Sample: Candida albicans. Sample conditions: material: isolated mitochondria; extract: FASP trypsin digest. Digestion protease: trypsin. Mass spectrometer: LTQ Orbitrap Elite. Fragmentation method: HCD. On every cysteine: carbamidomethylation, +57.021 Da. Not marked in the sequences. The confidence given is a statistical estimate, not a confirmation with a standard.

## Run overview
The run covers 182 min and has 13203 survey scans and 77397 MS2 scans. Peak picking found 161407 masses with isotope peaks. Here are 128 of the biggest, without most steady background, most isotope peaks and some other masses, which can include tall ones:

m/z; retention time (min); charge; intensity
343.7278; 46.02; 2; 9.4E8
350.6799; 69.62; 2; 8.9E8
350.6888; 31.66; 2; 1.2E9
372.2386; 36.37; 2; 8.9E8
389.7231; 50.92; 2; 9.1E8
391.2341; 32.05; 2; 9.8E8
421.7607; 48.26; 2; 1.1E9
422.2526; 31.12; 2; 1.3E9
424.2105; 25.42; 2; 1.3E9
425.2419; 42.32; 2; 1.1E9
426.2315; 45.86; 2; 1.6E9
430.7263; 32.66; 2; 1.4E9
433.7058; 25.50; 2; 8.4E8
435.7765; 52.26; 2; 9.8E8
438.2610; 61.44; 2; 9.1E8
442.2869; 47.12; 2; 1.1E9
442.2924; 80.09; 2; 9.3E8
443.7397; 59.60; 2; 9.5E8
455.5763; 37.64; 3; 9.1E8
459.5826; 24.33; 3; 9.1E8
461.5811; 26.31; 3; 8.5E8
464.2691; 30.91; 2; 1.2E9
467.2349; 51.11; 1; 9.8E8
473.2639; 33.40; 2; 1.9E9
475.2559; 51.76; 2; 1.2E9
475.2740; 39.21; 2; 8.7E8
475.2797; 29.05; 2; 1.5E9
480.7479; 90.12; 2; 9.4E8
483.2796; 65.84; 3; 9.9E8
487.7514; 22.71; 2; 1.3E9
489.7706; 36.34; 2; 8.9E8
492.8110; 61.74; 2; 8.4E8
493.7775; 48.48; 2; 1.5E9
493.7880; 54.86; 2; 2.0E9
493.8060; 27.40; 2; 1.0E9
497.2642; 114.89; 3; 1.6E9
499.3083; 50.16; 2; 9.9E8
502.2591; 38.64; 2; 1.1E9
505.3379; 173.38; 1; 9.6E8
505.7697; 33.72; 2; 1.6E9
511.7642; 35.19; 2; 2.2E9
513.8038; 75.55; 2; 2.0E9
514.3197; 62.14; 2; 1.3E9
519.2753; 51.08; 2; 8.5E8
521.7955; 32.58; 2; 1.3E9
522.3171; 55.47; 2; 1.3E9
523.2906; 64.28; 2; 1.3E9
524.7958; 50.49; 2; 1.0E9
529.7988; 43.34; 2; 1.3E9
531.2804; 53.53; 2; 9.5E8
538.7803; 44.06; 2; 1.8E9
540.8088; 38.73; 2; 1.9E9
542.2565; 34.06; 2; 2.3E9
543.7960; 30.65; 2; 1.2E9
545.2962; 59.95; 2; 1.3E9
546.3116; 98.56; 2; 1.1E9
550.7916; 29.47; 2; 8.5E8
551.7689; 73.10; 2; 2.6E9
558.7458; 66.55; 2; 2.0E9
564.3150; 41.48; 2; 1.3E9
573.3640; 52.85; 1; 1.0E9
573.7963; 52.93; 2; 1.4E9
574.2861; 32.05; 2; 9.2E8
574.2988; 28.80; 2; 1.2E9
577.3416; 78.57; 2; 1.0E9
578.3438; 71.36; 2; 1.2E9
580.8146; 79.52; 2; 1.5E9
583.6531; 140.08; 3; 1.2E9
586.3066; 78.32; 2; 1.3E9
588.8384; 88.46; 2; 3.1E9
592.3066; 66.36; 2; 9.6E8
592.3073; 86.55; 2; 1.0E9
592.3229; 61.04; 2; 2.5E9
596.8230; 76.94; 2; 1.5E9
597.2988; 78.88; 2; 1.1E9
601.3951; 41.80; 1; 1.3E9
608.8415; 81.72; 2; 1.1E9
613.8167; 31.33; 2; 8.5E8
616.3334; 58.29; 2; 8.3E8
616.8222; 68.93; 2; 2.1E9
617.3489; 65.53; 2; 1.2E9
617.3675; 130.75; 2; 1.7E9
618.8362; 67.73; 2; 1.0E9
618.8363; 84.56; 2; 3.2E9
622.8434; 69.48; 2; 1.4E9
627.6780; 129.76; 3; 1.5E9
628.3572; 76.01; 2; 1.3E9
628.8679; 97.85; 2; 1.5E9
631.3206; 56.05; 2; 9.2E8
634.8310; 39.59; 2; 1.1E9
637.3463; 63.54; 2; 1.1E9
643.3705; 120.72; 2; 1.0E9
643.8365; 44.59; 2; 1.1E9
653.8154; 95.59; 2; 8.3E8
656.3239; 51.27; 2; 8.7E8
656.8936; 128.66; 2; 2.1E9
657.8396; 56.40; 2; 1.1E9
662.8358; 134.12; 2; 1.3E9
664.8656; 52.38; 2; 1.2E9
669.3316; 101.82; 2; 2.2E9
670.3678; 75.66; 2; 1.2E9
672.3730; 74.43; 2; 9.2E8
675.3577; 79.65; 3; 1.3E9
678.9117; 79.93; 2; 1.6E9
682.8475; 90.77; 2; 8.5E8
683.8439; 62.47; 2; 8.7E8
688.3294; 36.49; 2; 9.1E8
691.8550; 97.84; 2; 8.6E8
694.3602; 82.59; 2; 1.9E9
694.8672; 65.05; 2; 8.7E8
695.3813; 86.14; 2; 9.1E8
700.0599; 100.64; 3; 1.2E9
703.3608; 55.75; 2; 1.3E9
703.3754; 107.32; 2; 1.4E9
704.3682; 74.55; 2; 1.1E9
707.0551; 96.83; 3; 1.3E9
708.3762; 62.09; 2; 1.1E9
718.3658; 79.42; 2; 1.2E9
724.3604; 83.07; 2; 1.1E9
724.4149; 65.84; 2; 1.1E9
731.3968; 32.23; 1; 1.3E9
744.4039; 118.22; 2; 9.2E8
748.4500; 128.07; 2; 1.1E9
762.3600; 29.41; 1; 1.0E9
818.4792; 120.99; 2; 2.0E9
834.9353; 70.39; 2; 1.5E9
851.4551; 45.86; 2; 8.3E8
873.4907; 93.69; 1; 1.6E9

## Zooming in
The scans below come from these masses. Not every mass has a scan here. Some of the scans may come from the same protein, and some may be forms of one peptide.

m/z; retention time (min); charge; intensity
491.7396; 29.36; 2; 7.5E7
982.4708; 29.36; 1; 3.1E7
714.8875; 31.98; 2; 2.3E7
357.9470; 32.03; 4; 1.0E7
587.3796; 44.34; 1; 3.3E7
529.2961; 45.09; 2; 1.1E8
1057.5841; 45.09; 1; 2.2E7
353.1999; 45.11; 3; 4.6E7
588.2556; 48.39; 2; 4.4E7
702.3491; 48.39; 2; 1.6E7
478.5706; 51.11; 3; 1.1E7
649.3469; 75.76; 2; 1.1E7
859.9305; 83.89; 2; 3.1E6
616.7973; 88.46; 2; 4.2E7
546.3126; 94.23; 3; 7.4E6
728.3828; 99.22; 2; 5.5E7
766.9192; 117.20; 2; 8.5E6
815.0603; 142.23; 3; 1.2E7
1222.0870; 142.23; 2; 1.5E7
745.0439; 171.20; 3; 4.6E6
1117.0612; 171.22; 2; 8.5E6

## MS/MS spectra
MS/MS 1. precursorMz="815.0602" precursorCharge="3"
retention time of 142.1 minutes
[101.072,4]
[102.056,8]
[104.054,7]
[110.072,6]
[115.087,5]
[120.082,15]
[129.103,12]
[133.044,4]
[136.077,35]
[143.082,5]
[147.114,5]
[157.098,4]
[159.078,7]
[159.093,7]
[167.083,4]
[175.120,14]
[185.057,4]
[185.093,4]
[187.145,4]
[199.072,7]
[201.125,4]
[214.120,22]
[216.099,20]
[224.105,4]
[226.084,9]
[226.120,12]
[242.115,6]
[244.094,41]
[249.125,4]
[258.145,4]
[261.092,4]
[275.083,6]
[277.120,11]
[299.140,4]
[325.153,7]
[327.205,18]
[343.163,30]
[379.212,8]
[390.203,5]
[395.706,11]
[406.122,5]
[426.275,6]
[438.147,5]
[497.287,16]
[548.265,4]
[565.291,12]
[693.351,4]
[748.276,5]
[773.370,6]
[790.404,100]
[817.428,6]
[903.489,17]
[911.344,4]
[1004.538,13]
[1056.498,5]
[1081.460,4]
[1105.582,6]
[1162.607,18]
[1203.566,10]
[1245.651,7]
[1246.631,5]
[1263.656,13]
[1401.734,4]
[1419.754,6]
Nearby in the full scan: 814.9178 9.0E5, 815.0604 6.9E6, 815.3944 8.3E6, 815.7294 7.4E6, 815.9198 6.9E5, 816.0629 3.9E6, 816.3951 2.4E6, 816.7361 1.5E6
Putative peptide: NEVMNCYLGVTGTTLPQWGFR
P(correct): 99%
Peaks accounted for:
[101.072,4] imm Q
[102.056,8] imm E
[104.054,7] imm M
[110.072,6] ?
[115.087,5] ?
[120.082,15] imm F
[129.103,12] internal GV-CO
[133.044,4] imm C(cam)
[136.077,35] imm Y
[143.082,5] ?
[147.114,5] ?
[157.098,4] internal GV
[159.078,7] internal TG
[159.093,7] imm W
[167.083,4] ?
[175.120,14] y1
[185.057,4] ?
[185.093,4] ?
[187.145,4] ?
[199.072,7] ?
[201.125,4] internal VT
[214.120,22] ?
[216.099,20] a2
[224.105,4] ?
[226.084,9] b2-H2O
[226.120,12] internal PQ
[242.115,6] ?
[244.094,41] b2
[249.125,4] ?
[258.145,4] internal GVT
[261.092,4] ?
[275.083,6] internal NC
[277.120,11] ?
[299.140,4] ?
[325.153,7] b3-H2O
[327.205,18] ?
[343.163,30] b3
[379.212,8] y3
[390.203,5] ?
[395.706,11] y6^2+
[406.122,5] internal MNC
[426.275,6] ?
[438.147,5] internal NCY
[497.287,16] ?
[548.265,4] y4-NH3
[565.291,12] y4
[693.351,4] y5
[748.276,5] b6
[773.370,6] y6-NH3
[790.404,100] y6
[817.428,6] ?
[903.489,17] y7
[911.344,4] b7
[1004.538,13] y8
[1056.498,5] ?
[1081.460,4] b9
[1105.582,6] y9
[1162.607,18] y10
[1203.566,10] ?
[1245.651,7] y11-H2O
[1246.631,5] y11-NH3
[1263.656,13] y11
[1401.734,4] y13-H2O
[1419.754,6] y13

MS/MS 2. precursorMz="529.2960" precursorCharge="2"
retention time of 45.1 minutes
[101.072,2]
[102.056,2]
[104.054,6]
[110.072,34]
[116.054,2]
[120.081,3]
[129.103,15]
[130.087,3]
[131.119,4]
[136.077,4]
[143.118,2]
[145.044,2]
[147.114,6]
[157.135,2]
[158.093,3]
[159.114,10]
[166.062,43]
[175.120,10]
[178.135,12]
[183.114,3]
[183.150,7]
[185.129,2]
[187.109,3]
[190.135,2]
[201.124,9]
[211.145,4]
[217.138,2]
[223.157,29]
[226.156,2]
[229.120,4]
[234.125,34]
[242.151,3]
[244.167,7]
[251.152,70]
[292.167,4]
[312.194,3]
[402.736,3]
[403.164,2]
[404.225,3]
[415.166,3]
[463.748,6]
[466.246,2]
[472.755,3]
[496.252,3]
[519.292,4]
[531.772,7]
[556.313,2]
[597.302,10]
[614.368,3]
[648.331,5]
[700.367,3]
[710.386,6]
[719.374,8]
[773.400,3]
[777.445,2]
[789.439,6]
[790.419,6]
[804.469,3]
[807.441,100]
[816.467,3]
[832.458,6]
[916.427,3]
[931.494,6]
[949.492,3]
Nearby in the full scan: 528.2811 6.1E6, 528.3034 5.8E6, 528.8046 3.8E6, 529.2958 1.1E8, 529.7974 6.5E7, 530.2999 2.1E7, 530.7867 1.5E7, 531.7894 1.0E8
Putative peptide: LHPLTSSFR
P(correct): 99%
Peaks accounted for:
[101.072,2] ?
[102.056,2] ?
[104.054,6] ?
[110.072,34] imm H
[116.054,2] ?
[120.081,3] imm F
[129.103,15] ?
[130.087,3] ?
[131.119,4] ?
[136.077,4] ?
[143.118,2] ?
[145.044,2] ?
[147.114,6] ?
[157.135,2] ?
[158.093,3] y1-NH3
[159.114,10] ?
[166.062,43] ?
[175.120,10] y1
[178.135,12] ?
[183.114,3] ?
[183.150,7] internal PL-CO
[185.129,2] ?
[187.109,3] ?
[190.135,2] ?
[201.124,9] ?
[211.145,4] internal PL
[217.138,2] ?
[223.157,29] a2
[226.156,2] ?
[229.120,4] ?
[234.125,34] ?
[242.151,3] ?
[244.167,7] ?
[251.152,70] b2
[292.167,4] ?
[312.194,3] internal PLT
[402.736,3] ?
[403.164,2] ?
[404.225,3] y7^2+
[415.166,3] ?
[463.748,6] y8-H2O^2+
[466.246,2] ?
[472.755,3] y8^2+
[496.252,3] y4
[519.292,4] ?
[531.772,7] ?
[556.313,2] ?
[597.302,10] y5
[614.368,3] ?
[648.331,5] ?
[700.367,3] ?
[710.386,6] y6
[719.374,8] ?
[773.400,3] ?
[777.445,2] ?
[789.439,6] ?
[790.419,6] y7-NH3
[804.469,3] ?
[807.441,100] y7
[816.467,3] ?
[832.458,6] ?
[916.427,3] ?
[931.494,6] ?
[949.492,3] ?

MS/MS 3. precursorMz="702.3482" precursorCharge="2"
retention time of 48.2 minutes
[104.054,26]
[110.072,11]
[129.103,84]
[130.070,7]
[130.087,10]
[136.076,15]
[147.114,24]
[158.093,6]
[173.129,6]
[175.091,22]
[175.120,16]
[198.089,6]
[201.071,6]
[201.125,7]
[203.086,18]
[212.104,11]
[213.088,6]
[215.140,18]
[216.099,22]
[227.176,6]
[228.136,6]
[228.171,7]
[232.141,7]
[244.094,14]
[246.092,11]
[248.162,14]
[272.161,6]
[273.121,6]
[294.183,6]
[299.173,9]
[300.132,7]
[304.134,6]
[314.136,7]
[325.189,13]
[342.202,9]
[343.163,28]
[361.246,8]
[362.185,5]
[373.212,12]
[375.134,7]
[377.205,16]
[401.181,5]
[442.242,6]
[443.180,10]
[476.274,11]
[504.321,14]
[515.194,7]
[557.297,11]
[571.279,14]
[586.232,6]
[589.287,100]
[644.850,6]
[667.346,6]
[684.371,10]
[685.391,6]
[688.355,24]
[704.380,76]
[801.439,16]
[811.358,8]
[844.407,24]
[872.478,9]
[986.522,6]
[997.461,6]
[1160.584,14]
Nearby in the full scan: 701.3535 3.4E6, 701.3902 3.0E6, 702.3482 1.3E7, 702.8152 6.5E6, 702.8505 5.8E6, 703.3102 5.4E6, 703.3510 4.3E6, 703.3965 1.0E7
Putative peptide: MATNNALVPDTEK
P(correct): 99%
Peaks accounted for:
[104.054,26] imm M
[110.072,11] ?
[129.103,84] y1-H2O
[130.070,7] ?
[130.087,10] y1-NH3
[136.076,15] ?
[147.114,24] y1
[158.093,6] ?
[173.129,6] ?
[175.091,22] a2
[175.120,16] ?
[198.089,6] ?
[201.071,6] ?
[201.125,7] ?
[203.086,18] b2
[212.104,11] ?
[213.088,6] ?
[215.140,18] ?
[216.099,22] ?
[227.176,6] ?
[228.136,6] ?
[228.171,7] ?
[232.141,7] ?
[244.094,14] ?
[246.092,11] ?
[248.162,14] ?
[272.161,6] ?
[273.121,6] ?
[294.183,6] ?
[299.173,9] internal NAL
[300.132,7] internal NNA
[304.134,6] b3
[314.136,7] internal PDT
[325.189,13] ?
[342.202,9] ?
[343.163,28] ?
[361.246,8] ?
[362.185,5] ?
[373.212,12] ?
[375.134,7] ?
[377.205,16] y3
[401.181,5] internal ATNN
[442.242,6] ?
[443.180,10] internal PDTE
[476.274,11] ?
[504.321,14] ?
[515.194,7] b5-NH3
[557.297,11] ?
[571.279,14] y5-H2O
[586.232,6] b6-NH3
[589.287,100] y5
[644.850,6] ?
[667.346,6] ?
[684.371,10] ?
[685.391,6] ?
[688.355,24] y6
[704.380,76] ?
[801.439,16] y7
[811.358,8] ?
[844.407,24] ?
[872.478,9] y8
[986.522,6] y9
[997.461,6] ?
[1160.584,14] ?

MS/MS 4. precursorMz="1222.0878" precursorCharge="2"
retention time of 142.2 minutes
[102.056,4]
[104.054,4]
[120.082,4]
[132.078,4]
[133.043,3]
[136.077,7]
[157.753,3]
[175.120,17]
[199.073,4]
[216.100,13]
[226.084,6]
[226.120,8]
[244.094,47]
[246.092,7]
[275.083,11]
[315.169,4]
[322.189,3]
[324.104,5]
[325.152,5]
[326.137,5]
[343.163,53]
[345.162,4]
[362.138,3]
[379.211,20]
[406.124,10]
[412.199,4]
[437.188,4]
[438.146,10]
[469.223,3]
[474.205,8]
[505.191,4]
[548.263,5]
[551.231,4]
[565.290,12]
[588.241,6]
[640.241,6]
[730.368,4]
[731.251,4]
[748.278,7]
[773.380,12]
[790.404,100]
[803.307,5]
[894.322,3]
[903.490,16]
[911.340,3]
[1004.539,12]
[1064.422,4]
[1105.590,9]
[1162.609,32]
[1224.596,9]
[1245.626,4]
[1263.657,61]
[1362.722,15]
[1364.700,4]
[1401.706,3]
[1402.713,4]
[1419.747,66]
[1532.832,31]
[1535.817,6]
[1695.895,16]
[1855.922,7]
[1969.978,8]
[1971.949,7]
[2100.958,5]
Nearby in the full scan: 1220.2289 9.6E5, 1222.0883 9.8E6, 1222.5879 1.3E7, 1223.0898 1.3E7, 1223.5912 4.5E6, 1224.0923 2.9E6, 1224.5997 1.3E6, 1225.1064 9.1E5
The same neutral mass as scan 1, in a different charge state and at about the same time. Shared peaks include that scan's y4, y6, y7, y8, y9, y10, y11 and y13.
Putative peptide: NEVMNCYLGVTGTTLPQWGFR
P(correct): 99%
Peaks accounted for:
[102.056,4] imm E
[104.054,4] imm M
[120.082,4] imm F
[132.078,4] ?
[133.043,3] imm C(cam)
[136.077,7] imm Y
[157.753,3] ?
[175.120,17] y1
[199.073,4] ?
[216.100,13] a2
[226.084,6] b2-H2O
[226.120,8] internal PQ
[244.094,47] b2
[246.092,7] internal MN
[275.083,11] internal NC
[315.169,4] a3
[322.189,3] y2
[324.104,5] internal CY
[325.152,5] b3-H2O
[326.137,5] b3-NH3
[343.163,53] b3
[345.162,4] internal VMN
[362.138,3] ?
[379.211,20] y3
[406.124,10] internal MNC
[412.199,4] internal PQW
[437.188,4] internal CYL
[438.146,10] internal NCY
[469.223,3] internal PQWG
[474.205,8] b4
[505.191,4] internal VMNC
[548.263,5] y4-NH3
[551.231,4] internal NCYL
[565.290,12] y4
[588.241,6] ?
[640.241,6] ?
[730.368,4] ?
[731.251,4] b6-NH3
[748.278,7] b6
[773.380,12] y6-NH3
[790.404,100] y6
[803.307,5] ?
[894.322,3] b7-NH3
[903.490,16] y7
[911.340,3] b7
[1004.539,12] y8
[1064.422,4] b9-NH3
[1105.590,9] y9
[1162.609,32] y10
[1224.596,9] ?
[1245.626,4] ?
[1263.657,61] y11
[1362.722,15] y12
[1364.700,4] ?
[1401.706,3] ?
[1402.713,4] y13-NH3
[1419.747,66] y13
[1532.832,31] y14
[1535.817,6] ?
[1695.895,16] y15
[1855.922,7] y16
[1969.978,8] y17
[1971.949,7] ?
[2100.958,5] ?

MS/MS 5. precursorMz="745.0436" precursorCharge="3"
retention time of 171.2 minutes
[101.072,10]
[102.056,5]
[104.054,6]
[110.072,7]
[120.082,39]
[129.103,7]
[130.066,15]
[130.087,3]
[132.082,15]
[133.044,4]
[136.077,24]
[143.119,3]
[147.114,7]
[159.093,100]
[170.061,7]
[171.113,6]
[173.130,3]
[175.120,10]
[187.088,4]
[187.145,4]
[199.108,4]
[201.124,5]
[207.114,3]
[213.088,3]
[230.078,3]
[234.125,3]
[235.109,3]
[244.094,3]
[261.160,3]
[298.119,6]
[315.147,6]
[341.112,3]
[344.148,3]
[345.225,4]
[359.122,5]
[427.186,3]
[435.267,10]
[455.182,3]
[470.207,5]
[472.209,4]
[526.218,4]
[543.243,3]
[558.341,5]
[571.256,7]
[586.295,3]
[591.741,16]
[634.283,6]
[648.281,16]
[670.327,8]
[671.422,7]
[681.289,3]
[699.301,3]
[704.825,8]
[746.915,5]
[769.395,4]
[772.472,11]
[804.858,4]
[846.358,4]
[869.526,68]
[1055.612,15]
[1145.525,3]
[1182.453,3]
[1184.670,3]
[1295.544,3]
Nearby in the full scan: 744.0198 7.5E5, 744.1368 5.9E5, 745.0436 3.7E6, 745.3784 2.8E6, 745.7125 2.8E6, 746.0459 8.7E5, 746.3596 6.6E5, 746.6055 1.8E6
Putative peptide: QDDLASSFWQWPTLNVGIR
P(correct): 99%
Peaks accounted for:
[101.072,10] a1
[102.056,5] ?
[104.054,6] ?
[110.072,7] ?
[120.082,39] imm F
[129.103,7] ?
[130.066,15] ?
[130.087,3] ?
[132.082,15] ?
[133.044,4] ?
[136.077,24] ?
[143.119,3] internal GI-CO
[147.114,7] ?
[159.093,100] imm W
[170.061,7] ?
[171.113,6] internal GI
[173.130,3] ?
[175.120,10] y1
[187.088,4] ?
[187.145,4] ?
[199.108,4] internal PT
[201.124,5] ?
[207.114,3] internal SF-CO
[213.088,3] ?
[230.078,3] ?
[234.125,3] ?
[235.109,3] internal SF
[244.094,3] b2
[261.160,3] ?
[298.119,6] ?
[315.147,6] internal WQ
[341.112,3] b3-H2O
[344.148,3] internal DDL
[345.225,4] y3
[359.122,5] b3
[427.186,3] ?
[435.267,10] y8^2+
[455.182,3] b4-NH3
[470.207,5] ?
[472.209,4] b4
[526.218,4] b5-NH3
[543.243,3] b5
[558.341,5] y5
[571.256,7] ?
[586.295,3] ?
[591.741,16] ?
[634.283,6] ?
[648.281,16] ?
[670.327,8] ?
[671.422,7] y6
[681.289,3] ?
[699.301,3] b7-H2O
[704.825,8] ?
[746.915,5] ?
[769.395,4] ?
[772.472,11] y7
[804.858,4] ?
[846.358,4] b8-H2O
[869.526,68] y8
[1055.612,15] y9
[1145.525,3] ?
[1182.453,3] ?
[1184.670,3] ?
[1295.544,3] ?

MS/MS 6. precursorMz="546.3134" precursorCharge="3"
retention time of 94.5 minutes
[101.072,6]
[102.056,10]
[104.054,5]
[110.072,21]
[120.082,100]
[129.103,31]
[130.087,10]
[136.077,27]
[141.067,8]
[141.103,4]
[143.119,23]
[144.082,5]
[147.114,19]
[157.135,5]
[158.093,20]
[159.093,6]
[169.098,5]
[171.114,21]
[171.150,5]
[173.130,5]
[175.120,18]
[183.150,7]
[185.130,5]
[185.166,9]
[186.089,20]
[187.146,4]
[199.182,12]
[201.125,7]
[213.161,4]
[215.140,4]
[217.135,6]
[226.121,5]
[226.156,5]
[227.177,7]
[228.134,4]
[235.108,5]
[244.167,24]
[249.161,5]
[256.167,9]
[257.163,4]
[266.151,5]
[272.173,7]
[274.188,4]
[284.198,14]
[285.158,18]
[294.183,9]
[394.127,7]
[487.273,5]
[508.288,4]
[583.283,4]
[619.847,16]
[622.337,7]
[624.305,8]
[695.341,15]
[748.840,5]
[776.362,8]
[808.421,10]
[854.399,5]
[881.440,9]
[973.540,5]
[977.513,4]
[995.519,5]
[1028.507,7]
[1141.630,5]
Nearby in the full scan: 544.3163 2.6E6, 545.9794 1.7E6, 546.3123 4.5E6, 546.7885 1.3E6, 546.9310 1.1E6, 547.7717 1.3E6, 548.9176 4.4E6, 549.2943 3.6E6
Putative peptide: NAVLPPAPEDFKLPK via the M+1 peak
P(correct): 99%
Peaks accounted for:
[101.072,6] ?
[102.056,10] imm E
[104.054,5] ?
[110.072,21] ?
[120.082,100] imm F
[129.103,31] y1-H2O
[130.087,10] y1-NH3
[136.077,27] ?
[141.067,8] ?
[141.103,4] ?
[143.119,23] ?
[144.082,5] ?
[147.114,19] y1
[157.135,5] ?
[158.093,20] a2
[159.093,6] ?
[169.098,5] ?
[171.114,21] ?
[171.150,5] ?
[173.130,5] ?
[175.120,18] ?
[183.150,7] ?
[185.130,5] ?
[185.166,9] ?
[186.089,20] b2
[187.146,4] ?
[199.182,12] ?
[201.125,7] ?
[213.161,4] ?
[215.140,4] ?
[217.135,6] ?
[226.121,5] ?
[226.156,5] y2-H2O
[227.177,7] ?
[228.134,4] ?
[235.108,5] ?
[244.167,24] y2
[249.161,5] ?
[256.167,9] ?
[257.163,4] a3
[266.151,5] internal PPA
[272.173,7] ?
[274.188,4] ?
[284.198,14] internal AVL
[285.158,18] b3
[294.183,9] ?
[394.127,7] ?
[487.273,5] y8^2+
[508.288,4] ?
[583.283,4] ?
[619.847,16] y11^2+
[622.337,7] ?
[624.305,8] ?
[695.341,15] ?
[748.840,5] ?
[776.362,8] ?
[808.421,10] ?
[854.399,5] ?
[881.440,9] ?
[973.540,5] y8
[977.513,4] ?
[995.519,5] ?
[1028.507,7] ?
[1141.630,5] y10

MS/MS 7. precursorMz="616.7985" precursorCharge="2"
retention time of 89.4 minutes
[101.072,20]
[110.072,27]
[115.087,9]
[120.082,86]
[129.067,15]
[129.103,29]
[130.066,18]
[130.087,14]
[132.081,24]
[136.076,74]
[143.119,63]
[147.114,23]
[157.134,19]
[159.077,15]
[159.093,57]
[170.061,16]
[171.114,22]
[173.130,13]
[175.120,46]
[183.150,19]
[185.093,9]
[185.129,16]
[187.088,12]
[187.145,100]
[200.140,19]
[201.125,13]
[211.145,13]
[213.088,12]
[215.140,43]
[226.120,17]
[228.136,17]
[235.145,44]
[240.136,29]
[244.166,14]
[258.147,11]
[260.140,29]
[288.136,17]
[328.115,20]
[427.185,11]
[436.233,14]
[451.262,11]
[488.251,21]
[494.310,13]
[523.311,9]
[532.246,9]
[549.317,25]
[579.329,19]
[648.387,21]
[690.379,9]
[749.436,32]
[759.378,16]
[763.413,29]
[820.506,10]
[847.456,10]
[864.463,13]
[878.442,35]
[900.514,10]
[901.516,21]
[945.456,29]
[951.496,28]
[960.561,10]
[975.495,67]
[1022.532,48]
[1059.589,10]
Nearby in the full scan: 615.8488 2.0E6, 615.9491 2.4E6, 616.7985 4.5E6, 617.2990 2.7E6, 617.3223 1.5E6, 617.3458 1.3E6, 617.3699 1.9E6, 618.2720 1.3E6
Putative peptide: TWWNIENNR
P(correct): 90%
Peaks accounted for:
[101.072,20] ?
[110.072,27] ?
[115.087,9] ?
[120.082,86] ?
[129.067,15] ?
[129.103,29] ?
[130.066,18] ?
[130.087,14] ?
[132.081,24] ?
[136.076,74] ?
[143.119,63] ?
[147.114,23] ?
[157.134,19] ?
[159.077,15] ?
[159.093,57] imm W
[170.061,16] ?
[171.114,22] ?
[173.130,13] ?
[175.120,46] y1
[183.150,19] ?
[185.093,9] ?
[185.129,16] ?
[187.088,12] ?
[187.145,100] ?
[200.140,19] ?
[201.125,13] ?
[211.145,13] ?
[213.088,12] ?
[215.140,43] ?
[226.120,17] ?
[228.136,17] ?
[235.145,44] ?
[240.136,29] ?
[244.166,14] ?
[258.147,11] ?
[260.140,29] a2
[288.136,17] b2
[328.115,20] ?
[427.185,11] ?
[436.233,14] ?
[451.262,11] ?
[488.251,21] ?
[494.310,13] ?
[523.311,9] ?
[532.246,9] y4
[549.317,25] ?
[579.329,19] ?
[648.387,21] ?
[690.379,9] ?
[749.436,32] ?
[759.378,16] y6
[763.413,29] ?
[820.506,10] ?
[847.456,10] ?
[864.463,13] ?
[878.442,35] ?
[900.514,10] ?
[901.516,21] ?
[945.456,29] y7
[951.496,28] ?
[960.561,10] ?
[975.495,67] ?
[1022.532,48] ?
[1059.589,10] ?

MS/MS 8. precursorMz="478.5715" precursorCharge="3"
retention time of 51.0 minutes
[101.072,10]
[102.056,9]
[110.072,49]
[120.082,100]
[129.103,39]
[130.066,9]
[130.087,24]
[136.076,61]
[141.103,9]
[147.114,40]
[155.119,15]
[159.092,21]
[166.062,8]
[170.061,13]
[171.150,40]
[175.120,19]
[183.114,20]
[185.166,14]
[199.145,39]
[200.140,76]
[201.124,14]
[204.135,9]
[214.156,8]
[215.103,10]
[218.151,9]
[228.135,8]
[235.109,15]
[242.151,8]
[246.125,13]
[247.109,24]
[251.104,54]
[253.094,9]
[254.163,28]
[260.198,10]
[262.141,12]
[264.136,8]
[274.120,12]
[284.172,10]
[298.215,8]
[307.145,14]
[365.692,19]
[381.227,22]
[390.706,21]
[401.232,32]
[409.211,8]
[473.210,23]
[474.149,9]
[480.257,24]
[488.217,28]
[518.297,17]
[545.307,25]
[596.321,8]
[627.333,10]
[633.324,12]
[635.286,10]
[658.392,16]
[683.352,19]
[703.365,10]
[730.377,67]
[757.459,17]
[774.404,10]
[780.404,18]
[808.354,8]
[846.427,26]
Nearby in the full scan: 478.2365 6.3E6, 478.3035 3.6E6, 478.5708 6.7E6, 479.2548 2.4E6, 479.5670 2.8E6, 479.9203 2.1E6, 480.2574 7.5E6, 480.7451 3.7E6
Putative peptide: QYVDFPSTNPHK via the M+1 peak
P(correct): 99%
Peaks accounted for:
[101.072,10] a1
[102.056,9] ?
[110.072,49] imm H
[120.082,100] imm F
[129.103,39] y1-H2O
[130.066,9] ?
[130.087,24] y1-NH3
[136.076,61] imm Y
[141.103,9] ?
[147.114,40] y1
[155.119,15] ?
[159.092,21] ?
[166.062,8] ?
[170.061,13] ?
[171.150,40] ?
[175.120,19] ?
[183.114,20] ?
[185.166,14] ?
[199.145,39] ?
[200.140,76] ?
[201.124,14] ?
[204.135,9] ?
[214.156,8] ?
[215.103,10] ?
[218.151,9] ?
[228.135,8] ?
[235.109,15] ?
[242.151,8] ?
[246.125,13] ?
[247.109,24] ?
[251.104,54] ?
[253.094,9] ?
[254.163,28] ?
[260.198,10] ?
[262.141,12] ?
[264.136,8] a2
[274.120,12] b2-H2O
[284.172,10] y2
[298.215,8] ?
[307.145,14] ?
[365.692,19] ?
[381.227,22] y3
[390.706,21] y7^2+
[401.232,32] ?
[409.211,8] ?
[473.210,23] ?
[474.149,9] ?
[480.257,24] ?
[488.217,28] b4-H2O
[518.297,17] ?
[545.307,25] ?
[596.321,8] y5
[627.333,10] ?
[633.324,12] ?
[635.286,10] b5-H2O
[658.392,16] ?
[683.352,19] y6
[703.365,10] ?
[730.377,67] ?
[757.459,17] ?
[774.404,10] ?
[780.404,18] y7
[808.354,8] ?
[846.427,26] ?

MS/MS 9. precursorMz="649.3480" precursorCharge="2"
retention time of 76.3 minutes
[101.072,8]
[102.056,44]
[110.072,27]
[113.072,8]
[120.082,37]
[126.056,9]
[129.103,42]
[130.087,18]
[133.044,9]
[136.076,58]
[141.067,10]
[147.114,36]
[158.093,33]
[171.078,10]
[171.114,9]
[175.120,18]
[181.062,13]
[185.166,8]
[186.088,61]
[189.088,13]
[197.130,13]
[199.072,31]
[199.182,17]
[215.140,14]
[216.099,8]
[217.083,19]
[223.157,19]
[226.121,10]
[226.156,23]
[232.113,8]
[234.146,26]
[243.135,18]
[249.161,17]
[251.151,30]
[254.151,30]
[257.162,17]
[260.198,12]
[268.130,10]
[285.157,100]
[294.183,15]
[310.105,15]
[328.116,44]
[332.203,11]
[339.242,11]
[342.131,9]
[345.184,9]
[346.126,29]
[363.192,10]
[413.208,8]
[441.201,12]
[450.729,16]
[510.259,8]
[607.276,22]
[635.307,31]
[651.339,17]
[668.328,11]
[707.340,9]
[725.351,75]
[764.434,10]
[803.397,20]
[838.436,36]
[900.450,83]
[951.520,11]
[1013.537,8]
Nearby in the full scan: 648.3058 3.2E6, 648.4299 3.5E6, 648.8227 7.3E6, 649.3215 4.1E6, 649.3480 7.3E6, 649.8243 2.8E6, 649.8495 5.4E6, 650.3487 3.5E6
Putative peptide: NAVLPPAPEDFK
P(correct): 99%
Peaks accounted for:
[101.072,8] ?
[102.056,44] imm E
[110.072,27] ?
[113.072,8] ?
[120.082,37] imm F
[126.056,9] ?
[129.103,42] y1-H2O
[130.087,18] y1-NH3
[133.044,9] ?
[136.076,58] ?
[141.067,10] ?
[147.114,36] y1
[158.093,33] a2
[171.078,10] ?
[171.114,9] ?
[175.120,18] ?
[181.062,13] ?
[185.166,8] ?
[186.088,61] b2
[189.088,13] ?
[197.130,13] ?
[199.072,31] ?
[199.182,17] ?
[215.140,14] ?
[216.099,8] ?
[217.083,19] ?
[223.157,19] ?
[226.121,10] ?
[226.156,23] ?
[232.113,8] ?
[234.146,26] ?
[243.135,18] ?
[249.161,17] ?
[251.151,30] ?
[254.151,30] ?
[257.162,17] a3
[260.198,12] ?
[268.130,10] b3-NH3
[285.157,100] b3
[294.183,15] y2
[310.105,15] ?
[328.116,44] ?
[332.203,11] ?
[339.242,11] ?
[342.131,9] internal PED
[345.184,9] ?
[346.126,29] ?
[363.192,10] ?
[413.208,8] ?
[441.201,12] ?
[450.729,16] y8^2+
[510.259,8] ?
[607.276,22] internal PPAPED
[635.307,31] y5
[651.339,17] ?
[668.328,11] ?
[707.340,9] ?
[725.351,75] ?
[764.434,10] ?
[803.397,20] y7
[838.436,36] ?
[900.450,83] y8
[951.520,11] ?
[1013.537,8] y9
Likely co-fragmented peptide: ESELLGGTFESK (2+, m/z 648.82): b2 217.083; y2 234.146; b3 346.126; y3 363.192; y4 510.259; y6 668.328; y7 725.351; y8 838.436; y9 951.520

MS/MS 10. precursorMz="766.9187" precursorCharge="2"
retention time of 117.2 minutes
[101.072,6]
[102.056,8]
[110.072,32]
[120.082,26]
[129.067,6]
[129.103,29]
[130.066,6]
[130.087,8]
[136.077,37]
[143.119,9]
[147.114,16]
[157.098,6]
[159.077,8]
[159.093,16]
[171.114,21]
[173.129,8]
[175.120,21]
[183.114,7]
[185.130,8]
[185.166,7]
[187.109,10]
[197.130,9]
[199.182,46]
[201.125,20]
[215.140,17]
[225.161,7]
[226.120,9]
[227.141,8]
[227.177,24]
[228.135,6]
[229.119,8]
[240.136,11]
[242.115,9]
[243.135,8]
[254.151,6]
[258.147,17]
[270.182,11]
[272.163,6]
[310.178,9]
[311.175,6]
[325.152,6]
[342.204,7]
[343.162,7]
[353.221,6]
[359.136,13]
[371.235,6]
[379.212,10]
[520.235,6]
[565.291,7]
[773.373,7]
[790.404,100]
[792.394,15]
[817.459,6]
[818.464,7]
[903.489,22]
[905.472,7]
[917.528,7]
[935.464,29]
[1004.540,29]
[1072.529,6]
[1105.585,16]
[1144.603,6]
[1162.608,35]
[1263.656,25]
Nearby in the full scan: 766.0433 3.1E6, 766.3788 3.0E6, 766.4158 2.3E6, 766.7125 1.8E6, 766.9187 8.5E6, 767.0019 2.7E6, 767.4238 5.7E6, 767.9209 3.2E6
Compared with scan 1, this peptide measures about 910.34 Da lighter. Recurring here: that scan's y3, y4, y6, y7, y8, y9, y10 and y11.
Putative peptide: LGVTGTTLPQWGFR
P(correct): 99%
Peaks accounted for:
[101.072,6] imm Q
[102.056,8] ?
[110.072,32] ?
[120.082,26] imm F
[129.067,6] ?
[129.103,29] internal GV-CO
[130.066,6] ?
[130.087,8] ?
[136.077,37] ?
[143.119,9] a2
[147.114,16] ?
[157.098,6] internal GV
[159.077,8] internal TG
[159.093,16] imm W
[171.114,21] b2
[173.129,8] internal VT-CO
[175.120,21] y1
[183.114,7] internal VT-H2O
[185.130,8] ?
[185.166,7] ?
[187.109,10] ?
[197.130,9] internal TL-H2O
[199.182,46] ?
[201.125,20] internal VT
[215.140,17] internal TL
[225.161,7] ?
[226.120,9] internal PQ
[227.141,8] ?
[227.177,24] ?
[228.135,6] ?
[229.119,8] ?
[240.136,11] internal GVT-H2O
[242.115,9] ?
[243.135,8] ?
[254.151,6] ?
[258.147,17] internal GVT
[270.182,11] b3
[272.163,6] ?
[310.178,9] ?
[311.175,6] ?
[325.152,6] ?
[342.204,7] ?
[343.162,7] ?
[353.221,6] b4-H2O
[359.136,13] ?
[371.235,6] b4
[379.212,10] y3
[520.235,6] ?
[565.291,7] y4
[773.373,7] y6-NH3
[790.404,100] y6
[792.394,15] ?
[817.459,6] ?
[818.464,7] ?
[903.489,22] y7
[905.472,7] ?
[917.528,7] ?
[935.464,29] ?
[1004.540,29] y8
[1072.529,6] ?
[1105.585,16] y9
[1144.603,6] y10-H2O
[1162.608,35] y10
[1263.656,25] y11

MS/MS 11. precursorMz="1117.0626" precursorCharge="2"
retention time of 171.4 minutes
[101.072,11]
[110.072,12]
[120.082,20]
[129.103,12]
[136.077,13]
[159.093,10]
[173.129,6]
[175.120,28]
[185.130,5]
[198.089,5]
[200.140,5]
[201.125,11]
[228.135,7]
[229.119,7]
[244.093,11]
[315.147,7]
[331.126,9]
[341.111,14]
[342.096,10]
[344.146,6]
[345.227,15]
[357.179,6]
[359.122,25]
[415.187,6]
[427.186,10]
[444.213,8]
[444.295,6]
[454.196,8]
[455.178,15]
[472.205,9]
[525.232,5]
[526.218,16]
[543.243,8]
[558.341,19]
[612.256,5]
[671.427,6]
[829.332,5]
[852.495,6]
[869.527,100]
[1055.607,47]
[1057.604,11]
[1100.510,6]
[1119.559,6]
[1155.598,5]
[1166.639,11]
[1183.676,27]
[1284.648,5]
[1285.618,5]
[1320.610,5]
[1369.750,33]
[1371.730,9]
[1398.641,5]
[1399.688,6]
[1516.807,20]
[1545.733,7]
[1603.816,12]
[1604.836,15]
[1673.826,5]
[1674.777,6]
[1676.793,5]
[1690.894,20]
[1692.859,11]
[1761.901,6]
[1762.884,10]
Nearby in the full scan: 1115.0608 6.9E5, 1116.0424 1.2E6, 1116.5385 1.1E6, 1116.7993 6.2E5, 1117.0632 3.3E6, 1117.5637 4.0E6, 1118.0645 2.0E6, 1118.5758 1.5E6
The same neutral mass as scan 5, in a different charge state and at about the same time. The peaks in common include that scan's b4, b5, y1, y3, y5, y6, y8 and y9.
Putative peptide: QDDLASSFWQWPTLNVGIR
P(correct): 99%
Peaks accounted for:
[101.072,11] a1
[110.072,12] ?
[120.082,20] imm F
[129.103,12] ?
[136.077,13] ?
[159.093,10] imm W
[173.129,6] ?
[175.120,28] y1
[185.130,5] internal LA
[198.089,5] ?
[200.140,5] internal LN-CO
[201.125,11] internal DL-CO
[228.135,7] internal LN
[229.119,7] internal DL
[244.093,11] b2
[315.147,7] internal WQ
[331.126,9] a3
[341.111,14] b3-H2O
[342.096,10] b3-NH3
[344.146,6] internal DDL
[345.227,15] y3
[357.179,6] ?
[359.122,25] b3
[415.187,6] internal DDLA
[427.186,10] ?
[444.213,8] a4
[444.295,6] y4
[454.196,8] b4-H2O
[455.178,15] b4-NH3
[472.205,9] b4
[525.232,5] b5-H2O
[526.218,16] b5-NH3
[543.243,8] b5
[558.341,19] y5
[612.256,5] b6-H2O
[671.427,6] y6
[829.332,5] ?
[852.495,6] y8-NH3
[869.527,100] y8
[1055.607,47] y9
[1057.604,11] ?
[1100.510,6] ?
[1119.559,6] ?
[1155.598,5] ?
[1166.639,11] y10-NH3
[1183.676,27] y10
[1284.648,5] ?
[1285.618,5] ?
[1320.610,5] ?
[1369.750,33] y11
[1371.730,9] ?
[1398.641,5] ?
[1399.688,6] ?
[1516.807,20] y12
[1545.733,7] ?
[1603.816,12] ?
[1604.836,15] ?
[1673.826,5] y14-NH3
[1674.777,6] ?
[1676.793,5] ?
[1690.894,20] y14
[1692.859,11] ?
[1761.901,6] y15
[1762.884,10] ?

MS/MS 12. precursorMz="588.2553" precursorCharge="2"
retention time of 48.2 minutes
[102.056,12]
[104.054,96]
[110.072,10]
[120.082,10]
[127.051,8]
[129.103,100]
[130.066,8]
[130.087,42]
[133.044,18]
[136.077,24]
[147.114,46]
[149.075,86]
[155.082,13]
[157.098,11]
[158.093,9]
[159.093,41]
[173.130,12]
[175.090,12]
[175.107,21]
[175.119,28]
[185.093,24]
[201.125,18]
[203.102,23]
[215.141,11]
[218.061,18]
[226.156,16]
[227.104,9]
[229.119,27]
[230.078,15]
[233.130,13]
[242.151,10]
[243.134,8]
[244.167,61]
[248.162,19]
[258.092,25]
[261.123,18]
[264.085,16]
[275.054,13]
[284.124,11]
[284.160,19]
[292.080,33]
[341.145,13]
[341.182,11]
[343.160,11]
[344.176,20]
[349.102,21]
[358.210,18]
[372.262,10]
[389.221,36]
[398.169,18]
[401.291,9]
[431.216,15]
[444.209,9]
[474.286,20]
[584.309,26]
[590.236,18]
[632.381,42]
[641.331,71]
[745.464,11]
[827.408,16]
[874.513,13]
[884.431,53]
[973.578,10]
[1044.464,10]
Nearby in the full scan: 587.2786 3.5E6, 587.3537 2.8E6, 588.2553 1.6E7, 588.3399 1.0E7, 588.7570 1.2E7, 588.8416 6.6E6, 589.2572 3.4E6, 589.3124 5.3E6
Putative peptide: MCGWGPENPK
P(correct): 99%
Peaks accounted for:
[102.056,12] imm E
[104.054,96] imm M
[110.072,10] ?
[120.082,10] ?
[127.051,8] ?
[129.103,100] y1-H2O
[130.066,8] ?
[130.087,42] y1-NH3
[133.044,18] imm C(cam)
[136.077,24] ?
[147.114,46] y1
[149.075,86] ?
[155.082,13] ?
[157.098,11] ?
[158.093,9] ?
[159.093,41] imm W
[173.130,12] ?
[175.090,12] ?
[175.107,21] ?
[175.119,28] ?
[185.093,24] ?
[201.125,18] ?
[203.102,23] ?
[215.141,11] ?
[218.061,18] ?
[226.156,16] y2-H2O
[227.104,9] ?
[229.119,27] ?
[230.078,15] ?
[233.130,13] ?
[242.151,10] ?
[243.134,8] ?
[244.167,61] y2
[248.162,19] ?
[258.092,25] ?
[261.123,18] ?
[264.085,16] a2
[275.054,13] ?
[284.124,11] internal GPE
[284.160,19] ?
[292.080,33] b2
[341.145,13] internal PEN
[341.182,11] y3-NH3
[343.160,11] ?
[344.176,20] ?
[349.102,21] b3
[358.210,18] y3
[372.262,10] ?
[389.221,36] ?
[398.169,18] internal GPEN
[401.291,9] ?
[431.216,15] ?
[444.209,9] ?
[474.286,20] ?
[584.309,26] y5
[590.236,18] ?
[632.381,42] ?
[641.331,71] y6
[745.464,11] ?
[827.408,16] y7
[874.513,13] ?
[884.431,53] y8
[973.578,10] ?
[1044.464,10] y9
Likely co-fragmented peptide: TTVEIPYKPK (2+, m/z 588.34): b2 203.102; y3 372.262; b4 431.216; y5 632.381; y6 745.464; y7 874.513; y8 973.578

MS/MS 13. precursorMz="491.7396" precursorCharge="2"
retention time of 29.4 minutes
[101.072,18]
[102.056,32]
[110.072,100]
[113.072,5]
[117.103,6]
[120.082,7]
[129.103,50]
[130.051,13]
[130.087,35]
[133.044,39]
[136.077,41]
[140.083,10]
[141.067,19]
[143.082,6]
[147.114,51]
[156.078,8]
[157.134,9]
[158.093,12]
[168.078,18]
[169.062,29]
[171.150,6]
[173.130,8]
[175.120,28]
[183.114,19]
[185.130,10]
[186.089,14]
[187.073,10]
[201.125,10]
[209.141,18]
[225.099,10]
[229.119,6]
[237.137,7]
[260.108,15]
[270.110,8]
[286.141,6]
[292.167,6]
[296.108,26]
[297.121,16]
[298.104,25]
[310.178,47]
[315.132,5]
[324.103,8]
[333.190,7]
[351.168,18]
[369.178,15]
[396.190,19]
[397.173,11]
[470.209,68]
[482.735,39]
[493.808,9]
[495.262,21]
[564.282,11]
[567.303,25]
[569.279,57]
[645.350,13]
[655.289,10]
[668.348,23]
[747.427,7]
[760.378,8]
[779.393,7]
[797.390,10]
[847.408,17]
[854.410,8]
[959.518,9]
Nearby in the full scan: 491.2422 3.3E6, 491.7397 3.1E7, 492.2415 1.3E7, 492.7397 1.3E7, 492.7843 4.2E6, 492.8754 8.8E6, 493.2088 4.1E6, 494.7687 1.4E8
Putative peptide: QGEVVCYK
P(correct): 99%
Peaks accounted for:
[101.072,18] a1
[102.056,32] imm E
[110.072,100] ?
[113.072,5] ?
[117.103,6] ?
[120.082,7] ?
[129.103,50] y1-H2O
[130.051,13] ?
[130.087,35] y1-NH3
[133.044,39] imm C(cam)
[136.077,41] imm Y
[140.083,10] ?
[141.067,19] ?
[143.082,6] ?
[147.114,51] y1
[156.078,8] ?
[157.134,9] ?
[158.093,12] a2
[168.078,18] b2-H2O
[169.062,29] b2-NH3
[171.150,6] ?
[173.130,8] ?
[175.120,28] ?
[183.114,19] ?
[185.130,10] ?
[186.089,14] b2
[187.073,10] internal GE
[201.125,10] internal EV-CO
[209.141,18] ?
[225.099,10] ?
[229.119,6] internal EV
[237.137,7] ?
[260.108,15] internal VC
[270.110,8] ?
[286.141,6] internal GEV
[292.167,6] y2-H2O
[296.108,26] internal CY-CO
[297.121,16] b3-H2O
[298.104,25] b3-NH3
[310.178,47] y2
[315.132,5] b3
[324.103,8] internal CY
[333.190,7] ?
[351.168,18] ?
[369.178,15] ?
[396.190,19] b4-H2O
[397.173,11] b4-NH3
[470.209,68] y3
[482.735,39] prec-H2O^2+
[493.808,9] ?
[495.262,21] b5-H2O
[564.282,11] ?
[567.303,25] ?
[569.279,57] y4
[645.350,13] ?
[655.289,10] b6-H2O
[668.348,23] y5
[747.427,7] ?
[760.378,8] ?
[779.393,7] ?
[797.390,10] y6
[847.408,17] ?
[854.410,8] y7
[959.518,9] ?

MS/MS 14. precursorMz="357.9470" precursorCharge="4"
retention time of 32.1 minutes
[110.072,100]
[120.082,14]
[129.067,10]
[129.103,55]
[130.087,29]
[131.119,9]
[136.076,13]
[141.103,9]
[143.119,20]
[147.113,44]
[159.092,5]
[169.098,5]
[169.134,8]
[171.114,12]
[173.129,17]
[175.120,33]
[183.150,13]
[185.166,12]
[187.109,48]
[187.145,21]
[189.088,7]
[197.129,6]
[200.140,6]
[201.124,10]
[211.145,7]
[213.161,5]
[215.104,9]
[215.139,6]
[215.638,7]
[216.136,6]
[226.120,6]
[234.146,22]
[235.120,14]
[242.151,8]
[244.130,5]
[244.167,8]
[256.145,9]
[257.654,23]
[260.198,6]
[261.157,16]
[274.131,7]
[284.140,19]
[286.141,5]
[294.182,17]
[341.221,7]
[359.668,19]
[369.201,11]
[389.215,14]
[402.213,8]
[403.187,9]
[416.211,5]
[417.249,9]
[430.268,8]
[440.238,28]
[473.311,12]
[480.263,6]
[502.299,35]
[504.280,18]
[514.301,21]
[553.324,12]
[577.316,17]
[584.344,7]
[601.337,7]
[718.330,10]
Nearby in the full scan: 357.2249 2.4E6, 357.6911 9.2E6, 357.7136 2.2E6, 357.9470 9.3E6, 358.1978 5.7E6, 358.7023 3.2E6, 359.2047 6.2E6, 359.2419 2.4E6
Putative peptide: NLHTHDIPAPVSK
P(correct): 90%
Peaks accounted for:
[110.072,100] imm H
[120.082,14] ?
[129.067,10] ?
[129.103,55] y1-H2O
[130.087,29] y1-NH3
[131.119,9] ?
[136.076,13] ?
[141.103,9] ?
[143.119,20] ?
[147.113,44] y1
[159.092,5] ?
[169.098,5] ?
[169.134,8] ?
[171.114,12] ?
[173.129,17] ?
[175.120,33] ?
[183.150,13] ?
[185.166,12] ?
[187.109,48] ?
[187.145,21] ?
[189.088,7] ?
[197.129,6] ?
[200.140,6] a2
[201.124,10] ?
[211.145,7] ?
[213.161,5] ?
[215.104,9] ?
[215.139,6] ?
[215.638,7] y4^2+
[216.136,6] y2-H2O
[226.120,6] ?
[234.146,22] y2
[235.120,14] ?
[242.151,8] y5-H2O^2+
[244.130,5] ?
[244.167,8] ?
[256.145,9] ?
[257.654,23] ?
[260.198,6] ?
[261.157,16] ?
[274.131,7] ?
[284.140,19] ?
[286.141,5] ?
[294.182,17] ?
[341.221,7] ?
[359.668,19] b6^2+
[369.201,11] ?
[389.215,14] ?
[402.213,8] ?
[403.187,9] ?
[416.211,5] b7^2+
[417.249,9] ?
[430.268,8] y4
[440.238,28] ?
[473.311,12] ?
[480.263,6] ?
[502.299,35] ?
[504.280,18] ?
[514.301,21] ?
[553.324,12] ?
[577.316,17] ?
[584.344,7] ?
[601.337,7] ?
[718.330,10] b6

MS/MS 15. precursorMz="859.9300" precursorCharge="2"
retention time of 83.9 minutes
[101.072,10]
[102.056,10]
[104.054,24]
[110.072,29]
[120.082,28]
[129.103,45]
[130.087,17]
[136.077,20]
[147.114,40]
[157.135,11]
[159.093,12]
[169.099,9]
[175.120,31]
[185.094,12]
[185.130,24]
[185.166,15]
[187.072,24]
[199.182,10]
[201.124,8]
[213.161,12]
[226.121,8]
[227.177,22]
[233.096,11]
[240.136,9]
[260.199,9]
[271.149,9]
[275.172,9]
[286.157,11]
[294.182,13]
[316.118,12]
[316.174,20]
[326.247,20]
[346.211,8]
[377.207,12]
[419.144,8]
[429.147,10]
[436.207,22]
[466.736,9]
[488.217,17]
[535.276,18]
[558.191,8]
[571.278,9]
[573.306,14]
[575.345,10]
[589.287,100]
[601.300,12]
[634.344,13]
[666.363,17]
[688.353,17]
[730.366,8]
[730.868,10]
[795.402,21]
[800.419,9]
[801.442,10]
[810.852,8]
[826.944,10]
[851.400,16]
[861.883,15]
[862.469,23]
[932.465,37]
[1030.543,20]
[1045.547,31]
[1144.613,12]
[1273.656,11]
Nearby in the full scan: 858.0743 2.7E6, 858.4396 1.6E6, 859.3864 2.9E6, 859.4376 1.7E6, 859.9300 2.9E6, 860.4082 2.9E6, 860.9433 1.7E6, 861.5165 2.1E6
Relative to scan 3, the neutral mass is about 315.16 Da heavier. Recurring here: scan 3's y1, y3, y5, y6 and y7.
Putative peptide: LAMMATNNALVPDTEK
P(correct): 99%
Peaks accounted for:
[101.072,10] ?
[102.056,10] imm E
[104.054,24] imm M
[110.072,29] ?
[120.082,28] ?
[129.103,45] y1-H2O
[130.087,17] y1-NH3
[136.077,20] ?
[147.114,40] y1
[157.135,11] a2
[159.093,12] ?
[169.099,9] ?
[175.120,31] ?
[185.094,12] ?
[185.130,24] b2
[185.166,15] ?
[187.072,24] ?
[199.182,10] ?
[201.124,8] ?
[213.161,12] ?
[226.121,8] ?
[227.177,22] ?
[233.096,11] ?
[240.136,9] ?
[260.199,9] ?
[271.149,9] ?
[275.172,9] ?
[286.157,11] ?
[294.182,13] ?
[316.118,12] ?
[316.174,20] b3
[326.247,20] ?
[346.211,8] ?
[377.207,12] y3
[419.144,8] ?
[429.147,10] ?
[436.207,22] ?
[466.736,9] ?
[488.217,17] ?
[535.276,18] ?
[558.191,8] ?
[571.278,9] y5-H2O
[573.306,14] ?
[575.345,10] ?
[589.287,100] y5
[601.300,12] ?
[634.344,13] ?
[666.363,17] ?
[688.353,17] y6
[730.366,8] ?
[730.868,10] ?
[795.402,21] ?
[800.419,9] ?
[801.442,10] y7
[810.852,8] ?
[826.944,10] ?
[851.400,16] ?
[861.883,15] ?
[862.469,23] ?
[932.465,37] ?
[1030.543,20] ?
[1045.547,31] ?
[1144.613,12] ?
[1273.656,11] ?

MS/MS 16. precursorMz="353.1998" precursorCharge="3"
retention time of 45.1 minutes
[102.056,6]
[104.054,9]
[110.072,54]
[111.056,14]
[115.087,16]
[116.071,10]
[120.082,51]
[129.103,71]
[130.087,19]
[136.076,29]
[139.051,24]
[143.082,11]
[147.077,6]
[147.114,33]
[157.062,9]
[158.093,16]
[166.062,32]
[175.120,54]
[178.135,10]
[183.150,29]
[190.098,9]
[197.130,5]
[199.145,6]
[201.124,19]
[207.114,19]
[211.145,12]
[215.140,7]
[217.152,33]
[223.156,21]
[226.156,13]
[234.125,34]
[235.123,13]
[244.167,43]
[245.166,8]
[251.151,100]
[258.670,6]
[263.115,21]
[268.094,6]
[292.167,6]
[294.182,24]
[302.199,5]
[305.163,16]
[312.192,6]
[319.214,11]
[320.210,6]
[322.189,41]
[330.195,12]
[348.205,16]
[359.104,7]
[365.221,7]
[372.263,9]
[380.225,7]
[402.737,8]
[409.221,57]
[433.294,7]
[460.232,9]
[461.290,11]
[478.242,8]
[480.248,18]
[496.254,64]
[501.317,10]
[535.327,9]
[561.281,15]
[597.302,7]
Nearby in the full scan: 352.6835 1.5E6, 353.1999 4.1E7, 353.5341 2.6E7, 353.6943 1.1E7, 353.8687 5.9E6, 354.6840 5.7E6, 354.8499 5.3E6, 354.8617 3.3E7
Same neutral mass as scan 2, in a different charge state and at about the same time. Shared peaks include scan 2's b2, y1, y4 and y5.
Putative peptide: LHPLTSSFR
P(correct): 99%
Peaks accounted for:
[102.056,6] ?
[104.054,9] ?
[110.072,54] imm H
[111.056,14] ?
[115.087,16] ?
[116.071,10] ?
[120.082,51] imm F
[129.103,71] ?
[130.087,19] ?
[136.076,29] ?
[139.051,24] ?
[143.082,11] ?
[147.077,6] ?
[147.114,33] ?
[157.062,9] ?
[158.093,16] y1-NH3
[166.062,32] ?
[175.120,54] y1
[178.135,10] ?
[183.150,29] internal PL-CO
[190.098,9] ?
[197.130,5] internal LT-H2O
[199.145,6] ?
[201.124,19] ?
[207.114,19] ?
[211.145,12] internal PL
[215.140,7] internal LT
[217.152,33] ?
[223.156,21] a2
[226.156,13] ?
[234.125,34] ?
[235.123,13] ?
[244.167,43] ?
[245.166,8] ?
[251.151,100] b2
[258.670,6] ?
[263.115,21] ?
[268.094,6] ?
[292.167,6] ?
[294.182,24] internal PLT-H2O
[302.199,5] ?
[305.163,16] y2-NH3
[312.192,6] internal PLT
[319.214,11] ?
[320.210,6] a3
[322.189,41] y2
[330.195,12] b3-H2O
[348.205,16] b3
[359.104,7] ?
[365.221,7] ?
[372.263,9] ?
[380.225,7] ?
[402.737,8] ?
[409.221,57] y3
[433.294,7] a4
[460.232,9] ?
[461.290,11] b4
[478.242,8] y4-H2O
[480.248,18] ?
[496.254,64] y4
[501.317,10] ?
[535.327,9] ?
[561.281,15] ?
[597.302,7] y5

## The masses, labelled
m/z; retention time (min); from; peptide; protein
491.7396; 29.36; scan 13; QGEVVCYK; PMT2
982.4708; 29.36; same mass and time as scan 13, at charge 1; QGEVVCYK; PMT2
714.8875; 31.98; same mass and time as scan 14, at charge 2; NLHTHDIPAPVSK; PMT2
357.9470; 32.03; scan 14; NLHTHDIPAPVSK; PMT2
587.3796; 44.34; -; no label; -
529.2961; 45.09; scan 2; LHPLTSSFR; PMT2
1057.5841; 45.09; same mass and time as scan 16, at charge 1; LHPLTSSFR; PMT2
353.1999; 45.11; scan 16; LHPLTSSFR; PMT2
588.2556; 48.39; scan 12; MCGWGPENPK; PMT2
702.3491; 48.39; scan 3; MATNNALVPDTEK; PMT2
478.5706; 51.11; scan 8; QYVDFPSTNPHK via the M+1 peak; PMT2
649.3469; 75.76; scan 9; NAVLPPAPEDFK; PMT2
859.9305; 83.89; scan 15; LAMMATNNALVPDTEK; PMT2
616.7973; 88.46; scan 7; TWWNIENNR; PMT2
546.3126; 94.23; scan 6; NAVLPPAPEDFKLPK via the M+1 peak; PMT2
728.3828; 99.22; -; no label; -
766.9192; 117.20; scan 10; LGVTGTTLPQWGFR; PMT2
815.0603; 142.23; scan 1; NEVMNCYLGVTGTTLPQWGFR; PMT2
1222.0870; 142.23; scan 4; NEVMNCYLGVTGTTLPQWGFR; PMT2
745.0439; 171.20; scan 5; QDDLASSFWQWPTLNVGIR; PMT2
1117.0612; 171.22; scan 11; QDDLASSFWQWPTLNVGIR; PMT2

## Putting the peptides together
- Scans 1, 2, 3, 4, 5, 6, 7, 8, 9, 10, 11, 12, 13, 14, 15 and 16: 13 peptides of Dolichyl-phosphate-mannose--protein mannosyltransferase 2 (PMT2, Q5ADM9). These scans cover residues 431-443, 479-487, 490-518, 527-550, 562-606 and 640-651 of its 769 residues.